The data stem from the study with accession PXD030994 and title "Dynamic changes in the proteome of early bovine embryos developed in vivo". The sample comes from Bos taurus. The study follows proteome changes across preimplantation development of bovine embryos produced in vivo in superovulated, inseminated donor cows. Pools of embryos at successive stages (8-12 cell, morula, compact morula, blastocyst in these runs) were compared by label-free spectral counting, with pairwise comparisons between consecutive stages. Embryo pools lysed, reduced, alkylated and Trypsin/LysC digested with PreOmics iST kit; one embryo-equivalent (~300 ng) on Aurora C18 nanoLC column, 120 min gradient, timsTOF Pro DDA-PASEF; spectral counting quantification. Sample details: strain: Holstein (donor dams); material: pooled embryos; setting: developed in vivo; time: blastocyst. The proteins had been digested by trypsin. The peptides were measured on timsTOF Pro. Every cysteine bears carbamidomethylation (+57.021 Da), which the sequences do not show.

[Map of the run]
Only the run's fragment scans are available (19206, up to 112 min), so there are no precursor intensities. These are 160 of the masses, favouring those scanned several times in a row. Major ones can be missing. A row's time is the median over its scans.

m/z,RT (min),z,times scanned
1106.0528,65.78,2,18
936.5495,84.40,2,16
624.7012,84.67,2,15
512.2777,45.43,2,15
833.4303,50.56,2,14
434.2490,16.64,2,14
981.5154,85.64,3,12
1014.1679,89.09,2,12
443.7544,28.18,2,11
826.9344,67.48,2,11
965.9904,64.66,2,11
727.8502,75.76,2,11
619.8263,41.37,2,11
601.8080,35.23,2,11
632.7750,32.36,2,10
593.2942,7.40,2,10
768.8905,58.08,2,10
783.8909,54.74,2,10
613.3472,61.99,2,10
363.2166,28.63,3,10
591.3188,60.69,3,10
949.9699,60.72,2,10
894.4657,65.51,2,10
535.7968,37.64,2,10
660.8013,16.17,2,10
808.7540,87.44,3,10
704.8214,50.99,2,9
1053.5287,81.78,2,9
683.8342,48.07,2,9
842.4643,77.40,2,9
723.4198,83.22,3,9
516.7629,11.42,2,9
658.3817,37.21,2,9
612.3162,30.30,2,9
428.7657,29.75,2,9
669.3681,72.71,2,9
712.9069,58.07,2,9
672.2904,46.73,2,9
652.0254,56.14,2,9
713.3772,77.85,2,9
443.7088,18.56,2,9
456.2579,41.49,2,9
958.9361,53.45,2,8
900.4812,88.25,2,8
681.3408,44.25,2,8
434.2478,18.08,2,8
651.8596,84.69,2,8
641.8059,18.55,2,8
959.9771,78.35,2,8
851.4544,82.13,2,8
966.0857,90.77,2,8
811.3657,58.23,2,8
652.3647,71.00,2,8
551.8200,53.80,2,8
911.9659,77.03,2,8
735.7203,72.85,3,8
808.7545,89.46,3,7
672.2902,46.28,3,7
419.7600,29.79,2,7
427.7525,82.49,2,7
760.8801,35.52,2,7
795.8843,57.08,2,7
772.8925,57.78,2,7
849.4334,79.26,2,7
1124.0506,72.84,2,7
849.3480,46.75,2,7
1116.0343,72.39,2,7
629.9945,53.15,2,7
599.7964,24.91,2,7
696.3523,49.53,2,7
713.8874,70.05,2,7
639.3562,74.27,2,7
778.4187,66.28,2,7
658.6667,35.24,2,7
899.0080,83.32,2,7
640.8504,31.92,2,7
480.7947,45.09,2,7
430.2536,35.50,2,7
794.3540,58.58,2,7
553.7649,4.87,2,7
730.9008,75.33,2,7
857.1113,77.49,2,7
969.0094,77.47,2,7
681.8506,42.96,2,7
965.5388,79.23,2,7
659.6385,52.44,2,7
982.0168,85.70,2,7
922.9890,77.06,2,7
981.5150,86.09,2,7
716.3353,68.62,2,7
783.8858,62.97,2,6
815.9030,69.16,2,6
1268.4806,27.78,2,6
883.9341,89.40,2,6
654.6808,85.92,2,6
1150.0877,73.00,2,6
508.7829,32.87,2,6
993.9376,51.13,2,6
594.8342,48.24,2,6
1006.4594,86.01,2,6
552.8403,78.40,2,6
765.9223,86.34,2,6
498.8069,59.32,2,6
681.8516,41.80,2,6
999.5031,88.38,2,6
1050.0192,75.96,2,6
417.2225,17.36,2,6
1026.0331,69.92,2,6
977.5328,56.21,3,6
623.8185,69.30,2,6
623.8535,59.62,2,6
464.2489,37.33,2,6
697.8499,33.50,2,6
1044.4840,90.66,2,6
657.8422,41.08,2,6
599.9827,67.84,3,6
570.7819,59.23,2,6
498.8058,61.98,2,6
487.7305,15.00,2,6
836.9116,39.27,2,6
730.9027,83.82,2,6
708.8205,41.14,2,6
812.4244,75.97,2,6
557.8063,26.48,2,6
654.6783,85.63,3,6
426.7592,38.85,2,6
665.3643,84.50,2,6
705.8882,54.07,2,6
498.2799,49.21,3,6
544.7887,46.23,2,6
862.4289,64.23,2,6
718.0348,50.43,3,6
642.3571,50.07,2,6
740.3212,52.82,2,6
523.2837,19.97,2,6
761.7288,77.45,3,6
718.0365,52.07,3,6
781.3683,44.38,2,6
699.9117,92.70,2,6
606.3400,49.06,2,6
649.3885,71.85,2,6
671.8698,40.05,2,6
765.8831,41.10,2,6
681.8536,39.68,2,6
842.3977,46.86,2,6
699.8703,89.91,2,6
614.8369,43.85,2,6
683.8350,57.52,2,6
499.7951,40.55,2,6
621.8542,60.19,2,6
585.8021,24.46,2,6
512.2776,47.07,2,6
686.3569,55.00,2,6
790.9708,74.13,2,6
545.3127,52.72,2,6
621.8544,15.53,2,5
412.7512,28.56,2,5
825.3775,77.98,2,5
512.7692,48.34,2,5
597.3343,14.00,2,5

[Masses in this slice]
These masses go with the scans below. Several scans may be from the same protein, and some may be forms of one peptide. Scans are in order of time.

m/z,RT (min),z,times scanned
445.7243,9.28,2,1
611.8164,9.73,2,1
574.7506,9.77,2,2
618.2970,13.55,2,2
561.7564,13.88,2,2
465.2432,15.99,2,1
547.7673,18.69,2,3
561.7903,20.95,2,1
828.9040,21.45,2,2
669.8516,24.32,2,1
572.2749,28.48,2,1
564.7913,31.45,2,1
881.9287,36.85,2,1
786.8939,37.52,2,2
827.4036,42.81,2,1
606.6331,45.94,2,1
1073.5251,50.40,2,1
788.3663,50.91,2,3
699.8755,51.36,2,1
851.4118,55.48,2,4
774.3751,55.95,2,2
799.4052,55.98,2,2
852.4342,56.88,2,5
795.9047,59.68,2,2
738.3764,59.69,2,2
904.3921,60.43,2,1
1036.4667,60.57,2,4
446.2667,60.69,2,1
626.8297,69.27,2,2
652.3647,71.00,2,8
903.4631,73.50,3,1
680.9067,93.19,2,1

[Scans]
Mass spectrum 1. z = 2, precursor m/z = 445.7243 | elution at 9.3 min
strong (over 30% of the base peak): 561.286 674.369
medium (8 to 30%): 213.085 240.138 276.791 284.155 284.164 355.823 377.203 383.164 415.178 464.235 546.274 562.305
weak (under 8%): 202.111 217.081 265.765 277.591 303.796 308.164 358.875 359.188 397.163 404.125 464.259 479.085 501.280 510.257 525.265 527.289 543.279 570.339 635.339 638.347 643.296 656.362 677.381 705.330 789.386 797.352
Assigned peaks:
  377.203 y3
  464.235 y4
  561.286 y5
  674.369 y6
  217.081 b2
  359.188 y3-H2O
  543.279 y5-H2O
  656.362 y6-H2O
  415.178 internal PSTE
Likeliest peptide: TDLPSTEK
P(correct): 0.99
From: GrpE protein homolog 1, mitochondrial (GRPEL1, Q3SZC1)

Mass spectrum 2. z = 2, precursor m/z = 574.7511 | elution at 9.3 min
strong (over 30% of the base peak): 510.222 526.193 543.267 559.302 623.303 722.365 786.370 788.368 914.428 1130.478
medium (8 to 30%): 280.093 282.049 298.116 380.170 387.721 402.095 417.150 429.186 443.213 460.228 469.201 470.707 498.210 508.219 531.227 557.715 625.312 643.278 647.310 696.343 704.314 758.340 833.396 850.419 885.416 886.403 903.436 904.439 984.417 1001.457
Assigned peaks:
  510.222 y4
  623.303 y5
  786.370 y6
  914.428 y7
  1001.457 y8
  526.193 b4
  722.365 y6-CH4SO
  984.417 y8-NH3
Likeliest peptide: M(+15.99)SQYLESM(+15.99)K
P(correct): 0.99
From: NADH-cytochrome b5 reductase 3 (CYB5R3, P07514)

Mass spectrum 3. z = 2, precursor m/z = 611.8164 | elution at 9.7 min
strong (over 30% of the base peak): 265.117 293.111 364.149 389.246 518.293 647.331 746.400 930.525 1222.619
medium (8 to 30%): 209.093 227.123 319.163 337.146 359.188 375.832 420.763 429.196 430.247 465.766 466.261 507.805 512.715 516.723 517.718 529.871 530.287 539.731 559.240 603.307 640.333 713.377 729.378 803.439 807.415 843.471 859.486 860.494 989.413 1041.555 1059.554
Assigned peaks:
  389.246 y3
  518.293 y4
  647.331 y5
  746.400 y6
  859.486 y7
  430.247 y7^2
  930.525 y8
  465.766 y8^2
  1059.554 y9
  530.287 y9^2
  293.111 b2
  364.149 b3
  729.378 y6-NH3
  1041.555 y9-H2O
  265.117 a2
  603.307 prec-NH3^2
Likeliest peptide: YEAIVEENKK
P(correct): 0.99
From: c-Myc-binding protein (MYCBP, Q2TBP7)

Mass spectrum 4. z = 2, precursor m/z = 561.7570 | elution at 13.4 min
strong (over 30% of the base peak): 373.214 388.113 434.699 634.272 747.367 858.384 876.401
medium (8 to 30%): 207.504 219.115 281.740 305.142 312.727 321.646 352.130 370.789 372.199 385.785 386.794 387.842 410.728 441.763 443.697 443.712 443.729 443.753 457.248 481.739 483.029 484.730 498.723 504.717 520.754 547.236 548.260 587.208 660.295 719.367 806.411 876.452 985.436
Assigned peaks:
  634.272 y5
  747.367 y6
  876.401 y7
  858.384 y7-H2O
  219.115 a2
Likeliest peptide: M(+15.99)VEINESER
P(correct): 0.90
From: Transposase (Q1L836)

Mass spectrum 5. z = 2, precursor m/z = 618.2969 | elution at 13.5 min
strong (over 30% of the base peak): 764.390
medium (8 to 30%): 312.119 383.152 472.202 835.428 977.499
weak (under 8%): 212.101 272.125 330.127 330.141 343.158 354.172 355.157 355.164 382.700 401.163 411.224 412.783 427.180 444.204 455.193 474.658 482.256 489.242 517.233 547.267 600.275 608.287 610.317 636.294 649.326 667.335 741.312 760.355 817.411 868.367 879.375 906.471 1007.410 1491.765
Assigned peaks:
  411.224 y3
  482.256 y4
  610.317 y6
  667.335 y7
  764.390 y8
  382.700 y8^2
  835.428 y9
  906.471 y10
  977.499 y11
  330.127 b3
  401.163 b4
  472.202 b5
  649.326 y7-H2O
  817.411 y9-H2O
  312.119 b3-H2O
  383.152 b4-H2O
  444.204 a5
  212.101 internal PGG
  343.158 internal EAAA
  354.172 internal PGGAA
Likeliest peptide: EEAAAPGGAAYTK
P(correct): 0.99
From: Thyroid hormone receptor associated protein 3 (THRAP3, A0A3Q1NI32)

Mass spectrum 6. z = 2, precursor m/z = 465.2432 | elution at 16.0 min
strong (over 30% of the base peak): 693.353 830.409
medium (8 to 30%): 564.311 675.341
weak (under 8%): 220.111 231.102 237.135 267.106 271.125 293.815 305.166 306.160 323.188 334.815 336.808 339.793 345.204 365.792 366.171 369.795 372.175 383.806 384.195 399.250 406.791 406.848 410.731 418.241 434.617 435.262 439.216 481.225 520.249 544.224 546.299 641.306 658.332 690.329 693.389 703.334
Assigned peaks:
  564.311 y4
  693.353 y5
  830.409 y6
  237.135 b2
  366.171 b3
  418.241 y3-NH3
  546.299 y4-H2O
  675.341 y5-H2O
  267.106 internal HE
  372.175 internal EEL
Likeliest peptide: VHEELFR
P(correct): 0.95
From: MKI67 FHA domain-interacting nucleolar phosphoprotein (NIFK, Q3SZM1) (or a close relative)

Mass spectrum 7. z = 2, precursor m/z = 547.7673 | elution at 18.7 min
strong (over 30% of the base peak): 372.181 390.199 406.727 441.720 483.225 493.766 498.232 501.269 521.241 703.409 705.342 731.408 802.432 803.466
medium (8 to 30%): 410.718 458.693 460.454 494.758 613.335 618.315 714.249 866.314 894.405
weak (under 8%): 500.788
Relative to scan 3, this peptide measures about 128.10 Da lighter. Shifted by that mass: that scan's y4 to 390.199 (y3 here), y6 to 618.315 (y5 here), y8 to 802.432 (y7 here).
Assigned peaks:
  390.199 y3
  618.315 y5
  731.408 y6
  802.432 y7
  705.342 b6
  372.181 y3-H2O
Likeliest peptide: YEAIVEENK
P(correct): 0.99
From: c-Myc-binding protein (MYCBP, Q2TBP7)

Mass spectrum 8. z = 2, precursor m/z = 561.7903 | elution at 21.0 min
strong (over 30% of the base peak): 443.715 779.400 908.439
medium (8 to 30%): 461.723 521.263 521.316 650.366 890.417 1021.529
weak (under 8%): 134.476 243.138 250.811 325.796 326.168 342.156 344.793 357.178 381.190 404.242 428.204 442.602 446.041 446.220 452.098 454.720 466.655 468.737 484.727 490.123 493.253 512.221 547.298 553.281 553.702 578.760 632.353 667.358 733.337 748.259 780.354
Assigned peaks:
  521.316 y4
  650.366 y5
  779.400 y6
  908.439 y7
  454.720 y7^2
  1021.529 y8
  632.353 y5-H2O
  890.417 y7-H2O
  446.220 y7-NH3^2
  326.168 b3-H2O
  553.281 prec-NH3^2
Likeliest peptide: TLEEEFARK
P(correct): 0.99
From: non-specific serine/threonine protein kinase (SLK, G3X696)

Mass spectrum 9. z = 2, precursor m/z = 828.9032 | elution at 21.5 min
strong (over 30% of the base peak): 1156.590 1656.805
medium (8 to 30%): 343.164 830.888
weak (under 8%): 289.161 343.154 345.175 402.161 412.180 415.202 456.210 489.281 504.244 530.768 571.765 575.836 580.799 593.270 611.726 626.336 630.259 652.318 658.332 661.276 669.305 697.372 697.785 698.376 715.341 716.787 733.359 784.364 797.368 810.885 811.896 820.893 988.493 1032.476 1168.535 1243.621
Assigned peaks:
  289.161 y2
  489.281 y4
  626.336 y5
  697.372 y6
  988.493 y9
  1156.590 y11
  1243.621 y12
  715.341 y14^2
  343.164 b3
  797.368 b9
  1168.535 b12
  1656.805 prec
  402.161 internal QDAS
Likeliest peptide: VQDASPAGAYAHTVNR
P(correct): 0.99
From: a variant or close relative of alkaline phosphatase (LOC516378, E1BJE3)

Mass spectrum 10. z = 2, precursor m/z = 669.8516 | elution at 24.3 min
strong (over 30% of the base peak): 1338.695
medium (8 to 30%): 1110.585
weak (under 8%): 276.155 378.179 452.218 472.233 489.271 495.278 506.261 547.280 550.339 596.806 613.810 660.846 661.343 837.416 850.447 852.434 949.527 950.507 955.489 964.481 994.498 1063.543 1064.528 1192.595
Assigned peaks:
  276.155 y2
  489.271 y4
  506.261 y9^2
  1110.585 y10
  850.447 b8
  949.527 b9
  1063.543 b10
  1192.595 b11
  596.806 b11^2
  472.233 y4-NH3
  994.498 y9-NH3
  547.280 y10-NH3^2
  660.846 prec-H2O^2
  661.343 prec-NH3^2
  1338.695 prec
Likeliest peptide: LDVGPRPDVNEK
P(correct): 0.99
From: a variant or close relative of alkaline phosphatase (LOC516378, E1BJE3)

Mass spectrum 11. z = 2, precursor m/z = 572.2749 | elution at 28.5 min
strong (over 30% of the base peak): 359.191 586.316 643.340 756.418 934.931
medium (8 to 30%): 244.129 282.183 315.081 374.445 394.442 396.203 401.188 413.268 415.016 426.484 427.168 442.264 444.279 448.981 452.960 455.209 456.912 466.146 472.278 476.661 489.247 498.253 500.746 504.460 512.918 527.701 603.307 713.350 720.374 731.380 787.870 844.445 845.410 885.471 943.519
Assigned peaks:
  359.191 y3
  472.278 y4
  586.316 y5
  643.340 y6
  756.418 y7
  885.471 y8
  244.129 y2-H2O
Likeliest peptide: EEEIGNLPDK
P(correct): 0.99
From: Transposase (Q1L836)

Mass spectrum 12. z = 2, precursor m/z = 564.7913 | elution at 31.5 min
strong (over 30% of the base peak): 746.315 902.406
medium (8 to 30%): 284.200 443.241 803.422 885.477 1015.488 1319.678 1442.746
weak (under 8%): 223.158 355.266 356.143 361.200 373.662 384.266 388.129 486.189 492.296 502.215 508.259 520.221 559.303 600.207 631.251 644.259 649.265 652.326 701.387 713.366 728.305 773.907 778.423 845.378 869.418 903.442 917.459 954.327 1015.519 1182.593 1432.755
Assigned peaks:
  520.221 y4
  649.265 y5
  746.315 y6
  373.662 y6^2
  845.378 y7
  902.406 y8
  1015.488 y9
  284.200 b3
  502.215 y4-H2O
  631.251 y5-H2O
  728.305 y6-H2O
  356.143 internal PEE
Likeliest peptide: IIGVPEEEDK
P(correct): 0.99
From: Transposase (Q1L836)

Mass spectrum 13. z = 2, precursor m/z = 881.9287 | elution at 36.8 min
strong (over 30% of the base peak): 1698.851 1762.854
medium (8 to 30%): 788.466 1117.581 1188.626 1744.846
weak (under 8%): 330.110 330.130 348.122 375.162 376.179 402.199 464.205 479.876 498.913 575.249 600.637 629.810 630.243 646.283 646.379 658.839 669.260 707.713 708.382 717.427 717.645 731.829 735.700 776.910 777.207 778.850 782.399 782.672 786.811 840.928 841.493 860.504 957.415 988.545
Assigned peaks:
  646.379 y5
  717.427 y6
  788.466 y7
  988.545 y9
  1117.581 y10
  1188.626 y11
  658.839 y12^2
  708.382 y13^2
  348.122 b3
  575.249 b5
  646.283 b6
  841.493 y8-H2O
  330.110 b3-H2O
  957.415 b9-H2O
  1762.854 prec
  330.130 internal AEE
Likeliest peptide: EAM(+15.99)VQAEEAAAEITRK
P(correct): 0.99
From: Nucleolar protein 56 (NOP56, Q3SZ63)

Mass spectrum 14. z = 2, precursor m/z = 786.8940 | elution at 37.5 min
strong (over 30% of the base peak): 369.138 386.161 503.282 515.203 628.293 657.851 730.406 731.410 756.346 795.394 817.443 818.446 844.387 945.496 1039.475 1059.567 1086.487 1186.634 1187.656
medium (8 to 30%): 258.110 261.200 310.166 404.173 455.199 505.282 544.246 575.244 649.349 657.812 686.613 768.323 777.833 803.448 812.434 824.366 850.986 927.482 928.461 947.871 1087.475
Assigned peaks:
  503.282 y4
  730.406 y6
  817.443 y7
  945.496 y8
  1186.634 y10
  657.851 y11^2
  515.203 b4
  628.293 b5
  756.346 b6
  927.482 y8-H2O
  928.461 y8-NH3
  649.349 y11-NH3^2
  369.138 b3-H2O
Likeliest peptide: EEQQLQSNINELK
P(correct): 0.99
From: Early endosome antigen 1 (EEA1, A0AAA9T7M1)

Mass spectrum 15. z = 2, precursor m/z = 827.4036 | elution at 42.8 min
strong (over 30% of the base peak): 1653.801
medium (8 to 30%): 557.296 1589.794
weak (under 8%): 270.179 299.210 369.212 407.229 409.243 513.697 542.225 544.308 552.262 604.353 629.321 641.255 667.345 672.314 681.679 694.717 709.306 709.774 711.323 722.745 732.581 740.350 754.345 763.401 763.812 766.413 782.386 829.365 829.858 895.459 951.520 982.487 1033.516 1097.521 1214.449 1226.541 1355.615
Assigned peaks:
  407.229 y3
  667.345 y5
  766.413 y6
  895.459 y7
  982.487 y8
  1097.521 y9
  1226.541 y10
  1355.615 y11
  299.210 b3
  557.296 b5
  672.314 b6
  754.345 b13^2
  1033.516 y9-CH4SO
  1653.801 prec
Likeliest peptide: GKIEEDSEVLM(+15.99)M(+15.99)IK
P(correct): 0.99
From: Protein CutA (CUTA, F1N5T0)

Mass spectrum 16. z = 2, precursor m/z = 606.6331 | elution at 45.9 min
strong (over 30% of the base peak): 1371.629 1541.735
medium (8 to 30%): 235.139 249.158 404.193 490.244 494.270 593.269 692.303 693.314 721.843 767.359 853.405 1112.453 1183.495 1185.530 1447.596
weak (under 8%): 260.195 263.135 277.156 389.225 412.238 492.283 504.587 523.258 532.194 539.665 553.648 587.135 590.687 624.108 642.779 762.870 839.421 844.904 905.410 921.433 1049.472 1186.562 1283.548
Assigned peaks: no assignments
Likeliest peptide: no peptide assigned

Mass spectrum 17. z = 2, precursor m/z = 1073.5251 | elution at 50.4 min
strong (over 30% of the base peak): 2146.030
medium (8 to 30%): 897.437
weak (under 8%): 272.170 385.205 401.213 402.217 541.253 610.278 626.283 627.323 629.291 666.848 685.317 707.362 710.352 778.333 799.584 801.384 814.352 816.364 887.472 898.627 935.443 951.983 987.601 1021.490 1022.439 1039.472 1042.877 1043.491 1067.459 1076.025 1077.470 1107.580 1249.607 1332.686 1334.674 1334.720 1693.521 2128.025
Assigned peaks:
  272.170 y2
  401.213 y3
  897.437 y9
  1107.580 y11
  1332.686 y13
  666.848 y13^2
  951.983 y19^2
  541.253 b5
  685.317 b7
  814.352 b8
  1039.472 b10
  1249.607 b12
  610.278 b6-H2O
  1022.439 b10-NH3
  2146.030 prec
  385.205 internal PLSS
Likeliest peptide: QDPLSSGEPQPLPSSPGAEPR
P(correct): 0.90
From: DNA replication licensing factor MCM4 (MCM4, A0AAA9S1P6)

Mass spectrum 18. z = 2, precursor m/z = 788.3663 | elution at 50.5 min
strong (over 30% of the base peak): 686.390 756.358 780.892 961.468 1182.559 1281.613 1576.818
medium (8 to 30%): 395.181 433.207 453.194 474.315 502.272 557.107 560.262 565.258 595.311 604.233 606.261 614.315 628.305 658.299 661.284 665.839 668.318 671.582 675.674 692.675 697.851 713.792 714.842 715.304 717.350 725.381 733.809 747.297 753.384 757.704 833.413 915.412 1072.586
Assigned peaks:
  502.272 y4
  686.390 y6
  1182.559 y10
  1281.613 y11
  714.842 y12^2
Likeliest peptide: FM(+15.99)VGYEM(+15.99)LAQAQR
P(correct): 0.90
From: Galactose-1-phosphate uridylyltransferase (GALT, A0AAF6DM13)

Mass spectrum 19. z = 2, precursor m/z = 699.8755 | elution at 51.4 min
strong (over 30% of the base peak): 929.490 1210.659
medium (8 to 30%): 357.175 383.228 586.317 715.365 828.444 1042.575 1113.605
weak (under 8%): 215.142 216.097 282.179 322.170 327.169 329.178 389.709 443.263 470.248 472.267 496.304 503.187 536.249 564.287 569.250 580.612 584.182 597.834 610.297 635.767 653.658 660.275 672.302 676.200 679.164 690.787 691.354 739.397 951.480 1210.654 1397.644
Assigned peaks:
  586.317 y5
  715.365 y6
  828.444 y7
  929.490 y8
  1042.575 y9
  1113.605 y10
  1210.659 y11
  357.175 b4
  329.178 a4
  691.354 prec-NH3^2
  282.179 internal PAI
  383.228 internal TPAI
Likeliest peptide: STPAITLENPDIK
P(correct): 0.99
From: NADH-cytochrome b5 reductase 3 (CYB5R3, P07514)

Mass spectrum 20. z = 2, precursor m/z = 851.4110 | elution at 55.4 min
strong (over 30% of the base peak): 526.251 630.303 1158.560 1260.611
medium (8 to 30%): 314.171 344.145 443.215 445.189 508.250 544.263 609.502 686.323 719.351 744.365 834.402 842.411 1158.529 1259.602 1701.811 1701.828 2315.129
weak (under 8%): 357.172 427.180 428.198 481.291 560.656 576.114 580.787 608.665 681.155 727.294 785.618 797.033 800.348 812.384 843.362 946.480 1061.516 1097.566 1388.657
Assigned peaks:
  719.351 y7
  946.480 y9
  1061.516 y10
  1158.560 y11
  1259.602 y12
  630.303 y12^2
  1388.657 y13
  744.365 y14^2
  314.171 b3
  443.215 b4
  544.263 b5
  686.323 y13-NH3^2
  526.251 b5-H2O
  842.411 prec-H2O^2
  1701.811 prec
  344.145 internal DVE
Likeliest peptide: VDVETPDINIEGSEGK
P(correct): 0.90
From: AHNAK nucleoprotein (AHNAK, A0A3Q1NE82)

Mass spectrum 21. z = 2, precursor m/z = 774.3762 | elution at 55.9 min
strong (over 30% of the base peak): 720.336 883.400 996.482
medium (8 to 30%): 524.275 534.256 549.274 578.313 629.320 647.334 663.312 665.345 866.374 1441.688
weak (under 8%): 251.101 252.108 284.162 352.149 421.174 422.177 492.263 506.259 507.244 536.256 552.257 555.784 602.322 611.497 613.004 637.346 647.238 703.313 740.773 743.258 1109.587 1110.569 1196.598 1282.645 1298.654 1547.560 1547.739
Assigned peaks:
  549.274 y5
  663.312 y6
  720.336 y7
  883.400 y8
  996.482 y9
  1196.598 y11
  251.101 b2
  352.149 b3
  552.257 b5
  665.345 b6
  703.313 y7-NH3
  866.374 y8-NH3
  534.256 b5-H2O
  647.334 b6-H2O
  1547.739 prec
Likeliest peptide: SYTSLLYGNGPGYR
P(correct): 0.99
From: a variant or close relative of alkaline phosphatase (LOC516378, E1BJE3)

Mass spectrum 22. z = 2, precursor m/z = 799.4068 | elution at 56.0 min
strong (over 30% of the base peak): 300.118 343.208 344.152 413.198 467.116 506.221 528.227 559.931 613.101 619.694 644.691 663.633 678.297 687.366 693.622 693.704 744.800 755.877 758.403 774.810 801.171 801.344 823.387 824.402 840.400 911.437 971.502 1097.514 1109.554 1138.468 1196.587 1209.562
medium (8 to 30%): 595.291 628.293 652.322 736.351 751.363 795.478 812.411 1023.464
Assigned peaks:
  687.366 y7
  758.403 y8
  971.502 y10
  755.877 y15^2
  300.118 b3
  413.198 b4
  528.227 b5
  840.400 b8
  911.437 b9
  823.387 b8-NH3
  812.411 a8
Likeliest peptide: SPDIDVNVAGPDASLK
P(correct): 0.90
From: AHNAK nucleoprotein (AHNAK, A0A3Q1NE82)

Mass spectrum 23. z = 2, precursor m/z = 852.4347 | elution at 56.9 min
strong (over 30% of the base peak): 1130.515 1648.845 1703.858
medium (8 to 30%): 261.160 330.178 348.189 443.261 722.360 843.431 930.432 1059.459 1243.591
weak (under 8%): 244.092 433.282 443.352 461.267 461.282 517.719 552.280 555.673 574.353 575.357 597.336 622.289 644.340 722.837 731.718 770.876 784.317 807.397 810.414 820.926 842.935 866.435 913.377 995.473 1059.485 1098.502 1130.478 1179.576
Assigned peaks:
  597.336 y5
  930.432 y8
  1059.485 y9
  1130.515 y10
  1243.591 y11
  722.360 y13^2
  261.160 b2
  348.189 b3
  461.282 b4
  574.353 b5
  722.837 b13^2
  866.435 y8-CH4SO
  995.473 y9-CH4SO
  330.178 b3-H2O
  443.261 b4-H2O
  433.282 a4
  843.431 prec-H2O^2
  1703.858 prec
Likeliest peptide: IFSIIAEGEM(+15.99)HEAIK
P(correct): 0.99
From: Importin 5 (IPO5, A0ABI0P597)

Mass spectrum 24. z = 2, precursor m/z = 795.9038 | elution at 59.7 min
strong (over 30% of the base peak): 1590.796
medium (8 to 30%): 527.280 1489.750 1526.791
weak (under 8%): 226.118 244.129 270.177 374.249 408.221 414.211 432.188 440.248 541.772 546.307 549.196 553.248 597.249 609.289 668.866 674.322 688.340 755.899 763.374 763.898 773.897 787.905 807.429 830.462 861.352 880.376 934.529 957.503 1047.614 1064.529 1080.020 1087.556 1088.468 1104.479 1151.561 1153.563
Assigned peaks:
  830.462 y7
  1064.529 y9
  1151.561 y10
  1489.750 y13
  440.248 b4
  527.280 b5
  674.322 b6
  1104.479 b10
  1087.556 y10-CH4SO
  688.340 y12-NH3^2
  1153.563 b11-CH4SO
  1590.796 prec
Likeliest peptide: TPQISM(+15.99)SDIDLNLK
P(correct): 0.90
From: AHNAK nucleoprotein (AHNAK, A0A3Q1NE82)

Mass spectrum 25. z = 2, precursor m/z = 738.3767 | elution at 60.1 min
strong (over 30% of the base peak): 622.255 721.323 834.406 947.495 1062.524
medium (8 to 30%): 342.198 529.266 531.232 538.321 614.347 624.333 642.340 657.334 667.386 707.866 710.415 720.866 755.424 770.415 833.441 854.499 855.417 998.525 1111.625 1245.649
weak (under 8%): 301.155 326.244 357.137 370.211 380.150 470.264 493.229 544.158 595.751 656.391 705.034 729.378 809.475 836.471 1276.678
Assigned peaks:
  622.255 y5
  721.323 y6
  834.406 y7
  947.495 y8
  1062.524 y9
  1276.678 y11
  301.155 b4
  529.266 b6
  642.340 b7
  755.424 b8
  854.499 b9
  657.334 y6-CH4SO
  770.415 y7-CH4SO
  998.525 y9-CH4SO
  624.333 b7-H2O
  836.471 b9-H2O
  614.347 a7
  729.378 prec-H2O^2
  326.244 internal LLV
  342.198 internal LDL
Likeliest peptide: AGATLDLLVENM(+15.99)GR
P(correct): 0.99
From: Beta-galactosidase (GLB1, Q58D55)

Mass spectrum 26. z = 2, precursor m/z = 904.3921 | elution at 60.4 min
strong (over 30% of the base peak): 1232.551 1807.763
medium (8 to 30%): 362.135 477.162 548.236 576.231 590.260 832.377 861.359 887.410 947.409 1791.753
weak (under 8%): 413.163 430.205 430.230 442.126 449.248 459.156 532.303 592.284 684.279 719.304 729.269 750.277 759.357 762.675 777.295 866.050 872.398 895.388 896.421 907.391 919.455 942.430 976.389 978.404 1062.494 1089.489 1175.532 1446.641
Assigned peaks:
  430.230 y4
  590.260 y5
  719.304 y6
  832.377 y7
  947.409 y8
  1175.532 y10
  1232.551 y11
  1446.641 y13
  362.135 b3
  477.162 b4
  576.231 b5
  861.359 b8
  976.389 b9
  1089.489 b10
  413.163 b4-CH4SO
  459.156 b4-H2O
  684.279 b7-CH4SO
  548.236 a5
  895.388 prec-H2O^2
  1807.763 prec
Likeliest peptide: M(+15.99)DVDVGDIDIECPEGK
P(correct): 0.99
From: AHNAK nucleoprotein (AHNAK, A0A3Q1NE82)

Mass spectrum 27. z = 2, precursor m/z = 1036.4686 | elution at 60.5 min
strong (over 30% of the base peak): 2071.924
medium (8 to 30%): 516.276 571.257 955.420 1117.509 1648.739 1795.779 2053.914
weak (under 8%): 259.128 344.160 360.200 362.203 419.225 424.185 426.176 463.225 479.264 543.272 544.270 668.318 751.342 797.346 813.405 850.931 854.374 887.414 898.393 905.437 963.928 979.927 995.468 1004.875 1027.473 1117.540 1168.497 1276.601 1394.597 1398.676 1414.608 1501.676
Assigned peaks:
  362.203 y3
  419.225 y4
  516.276 y5
  905.437 y8
  1117.509 y10
  1501.676 y14
  751.342 y14^2
  1648.739 y15
  1795.779 y16
  898.393 y16^2
  979.927 y17^2
  424.185 b3
  571.257 b4
  797.346 b6
  854.374 b7
  955.420 b8
  2071.924 prec
Likeliest peptide: IYM(+15.99)FPEGTPDPEYPGNTK
P(correct): 0.99
From: alkaline phosphatase (LOC516378, E1BJE3)

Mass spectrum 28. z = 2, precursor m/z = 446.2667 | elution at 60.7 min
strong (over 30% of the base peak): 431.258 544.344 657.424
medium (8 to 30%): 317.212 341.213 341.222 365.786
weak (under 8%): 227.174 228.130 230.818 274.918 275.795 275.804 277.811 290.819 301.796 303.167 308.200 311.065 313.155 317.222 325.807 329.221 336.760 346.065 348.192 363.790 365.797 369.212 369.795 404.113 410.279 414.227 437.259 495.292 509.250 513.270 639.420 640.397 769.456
Assigned peaks:
  317.222 y3
  431.258 y4
  544.344 y5
  657.424 y6
  329.221 y6^2
  348.192 b3
  414.227 y4-NH3
  640.397 y6-NH3
  437.259 prec-H2O^2
  227.174 internal LL
Likeliest peptide: SFLLNLGK
P(correct): 0.98
From: Galectin-1 (LGALS1, P11116)

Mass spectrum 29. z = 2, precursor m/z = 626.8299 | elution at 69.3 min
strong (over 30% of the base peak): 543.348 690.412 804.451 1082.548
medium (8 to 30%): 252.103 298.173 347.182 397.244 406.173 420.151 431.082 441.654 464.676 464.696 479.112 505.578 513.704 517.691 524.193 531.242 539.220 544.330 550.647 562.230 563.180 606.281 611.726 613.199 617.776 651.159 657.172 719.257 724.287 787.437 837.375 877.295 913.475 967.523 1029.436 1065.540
Assigned peaks:
  543.348 y5
  690.412 y6
  804.451 y7
  967.523 y8
  1082.548 y9
  787.437 y7-NH3
  298.173 internal PSL
  397.244 internal PSLV
Likeliest peptide: GIDYNFPSLVK
P(correct): 0.99
From: MKI67 FHA domain-interacting nucleolar phosphoprotein (NIFK, Q3SZM1)

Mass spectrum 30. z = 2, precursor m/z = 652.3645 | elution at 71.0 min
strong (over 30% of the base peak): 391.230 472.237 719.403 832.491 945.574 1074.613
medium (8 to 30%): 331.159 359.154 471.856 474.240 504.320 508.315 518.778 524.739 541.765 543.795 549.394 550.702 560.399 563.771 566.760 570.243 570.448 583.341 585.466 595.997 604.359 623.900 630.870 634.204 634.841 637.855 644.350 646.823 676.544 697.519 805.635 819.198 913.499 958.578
Assigned peaks:
  391.230 y3
  504.320 y4
  719.403 y6
  832.491 y7
  945.574 y8
  1074.613 y9
  359.154 b3
  472.237 b4
  913.499 b8
  331.159 a3
Likeliest peptide: TQELLSQLPFK
P(correct): 0.99
From: Glutaredoxin-1 (GLRX, P10575)

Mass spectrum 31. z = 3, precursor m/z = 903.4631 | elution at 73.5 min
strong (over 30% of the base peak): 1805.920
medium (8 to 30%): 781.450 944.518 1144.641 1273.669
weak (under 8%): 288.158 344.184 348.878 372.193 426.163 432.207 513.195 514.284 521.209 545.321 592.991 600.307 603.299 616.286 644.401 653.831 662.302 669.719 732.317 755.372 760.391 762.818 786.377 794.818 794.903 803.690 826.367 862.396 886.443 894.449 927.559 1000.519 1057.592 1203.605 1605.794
Assigned peaks:
  545.321 y5
  644.401 y6
  781.450 y7
  944.518 y8
  1057.592 y9
  1144.641 y10
  1273.669 y11
  1605.794 y15
  1805.920 y17
  794.903 y15-NH3^2
  894.449 y17-H2O^2
  372.193 internal QRS
Likeliest peptide: M(+15.99)ADQRQRSLSTSGESLYHVLGLDK via the M+1 peak
P(correct): 0.65
Close rivals: M(+15.99)ADQRQ(+0.98)RSLSTSGESLYHVLGLDK (confidence 0.10); M(+15.99)ADQ(+0.98)RQRSLSTSGESLYHVLGLDK (confidence 0.10)
From: DnaJ homolog subfamily C member 5 (DNAJC5, Q29455)

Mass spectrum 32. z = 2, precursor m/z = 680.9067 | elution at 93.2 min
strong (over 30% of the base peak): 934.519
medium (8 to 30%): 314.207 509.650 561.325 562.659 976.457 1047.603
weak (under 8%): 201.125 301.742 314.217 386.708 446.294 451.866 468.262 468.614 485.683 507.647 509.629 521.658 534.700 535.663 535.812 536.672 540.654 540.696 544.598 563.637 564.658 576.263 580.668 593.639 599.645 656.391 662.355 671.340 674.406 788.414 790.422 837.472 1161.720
Assigned peaks:
  446.294 y4
  561.325 y5
  674.406 y6
  837.472 y7
  934.519 y8
  1047.603 y9
  201.125 b2
  314.207 b3
  656.391 y6-H2O
  576.263 internal PYLDS
Likeliest peptide: SLLIPYLDSLVK
P(correct): 0.99
From: Importin 5 (IPO5, A0ABI0P597)

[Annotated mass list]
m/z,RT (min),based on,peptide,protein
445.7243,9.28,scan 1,TDLPSTEK,GRPEL1
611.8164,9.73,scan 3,YEAIVEENKK,MYCBP
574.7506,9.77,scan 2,M(+15.99)SQYLESM(+15.99)K,CYB5R3
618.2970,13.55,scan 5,EEAAAPGGAAYTK,THRAP3
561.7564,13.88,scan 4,M(+15.99)VEINESER,Transposase (Q1L836)
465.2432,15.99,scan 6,VHEELFR,NIFK (or a close relative)
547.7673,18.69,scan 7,YEAIVEENK,MYCBP
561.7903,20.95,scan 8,TLEEEFARK,SLK
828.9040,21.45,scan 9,VQDASPAGAYAHTVNR,a variant or close relative of alkaline phosphatase (E1BJE3)
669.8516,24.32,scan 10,LDVGPRPDVNEK,a variant or close relative of alkaline phosphatase (E1BJE3)
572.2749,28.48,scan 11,EEEIGNLPDK,Transposase (Q1L836)
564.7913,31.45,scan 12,IIGVPEEEDK,Transposase (Q1L836)
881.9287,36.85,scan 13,EAM(+15.99)VQAEEAAAEITRK,NOP56
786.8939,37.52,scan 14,EEQQLQSNINELK,EEA1
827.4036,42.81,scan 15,GKIEEDSEVLM(+15.99)M(+15.99)IK,CUTA
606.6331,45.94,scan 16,no label,-
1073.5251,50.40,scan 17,QDPLSSGEPQPLPSSPGAEPR,MCM4
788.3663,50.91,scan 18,FM(+15.99)VGYEM(+15.99)LAQAQR,GALT
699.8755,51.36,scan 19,STPAITLENPDIK,CYB5R3
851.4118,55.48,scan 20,VDVETPDINIEGSEGK,AHNAK
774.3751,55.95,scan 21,SYTSLLYGNGPGYR,a variant or close relative of alkaline phosphatase (E1BJE3)
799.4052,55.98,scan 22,SPDIDVNVAGPDASLK,AHNAK
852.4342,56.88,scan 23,IFSIIAEGEM(+15.99)HEAIK,IPO5
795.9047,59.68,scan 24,TPQISM(+15.99)SDIDLNLK,AHNAK
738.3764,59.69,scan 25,AGATLDLLVENM(+15.99)GR,GLB1
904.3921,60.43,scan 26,M(+15.99)DVDVGDIDIECPEGK,AHNAK
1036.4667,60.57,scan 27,IYM(+15.99)FPEGTPDPEYPGNTK,alkaline phosphatase (E1BJE3)
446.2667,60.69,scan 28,SFLLNLGK,LGALS1
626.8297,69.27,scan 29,GIDYNFPSLVK,NIFK
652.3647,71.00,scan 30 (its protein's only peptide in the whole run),TQELLSQLPFK,GLRX (rests on one peptide)
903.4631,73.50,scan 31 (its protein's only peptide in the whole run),M(+15.99)ADQRQRSLSTSGESLYHVLGLDK via the M+1 peak (uncertain),DNAJC5 (rests on one peptide)
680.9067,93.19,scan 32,SLLIPYLDSLVK,IPO5

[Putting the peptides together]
- Scans 2 and 19: 2 peptides of NADH-cytochrome b5 reductase 3 (CYB5R3, P07514). These scans cover residues 30-42 and 127-135 of its 301 residues.
- Scans 3 and 7: 2 peptides of c-Myc-binding protein (MYCBP, Q2TBP7). These scans cover residues 76-85 of its 103 residues.
- Scans 4, 11 and 12: 3 peptides of Transposase (Q1L836). These scans cover residues 23-32, 113-121 and 148-157 of its 308 residues.
- Scans 6 and 29: 2 peptides of MKI67 FHA domain-interacting nucleolar phosphoprotein (NIFK, Q3SZM1). These scans cover residues 126-132 and 180-190 of its 296 residues. 1 of the peptides could also come from a close relative.
- Scans 9, 10, 21 and 27: 4 peptides of alkaline phosphatase (LOC516378, E1BJE3) or of its close relatives.
- Scans 20, 22, 24 and 26: 4 peptides of AHNAK nucleoprotein (AHNAK, A0A3Q1NE82). These scans cover residues 1878-1893, 3582-3597, 4258-4271 and 4801-4816 of its 5640 residues.
- Scans 23 and 32: 2 peptides of Importin 5 (IPO5, A0ABI0P597). These scans cover residues 476-487 and 1038-1052 of its 1097 residues.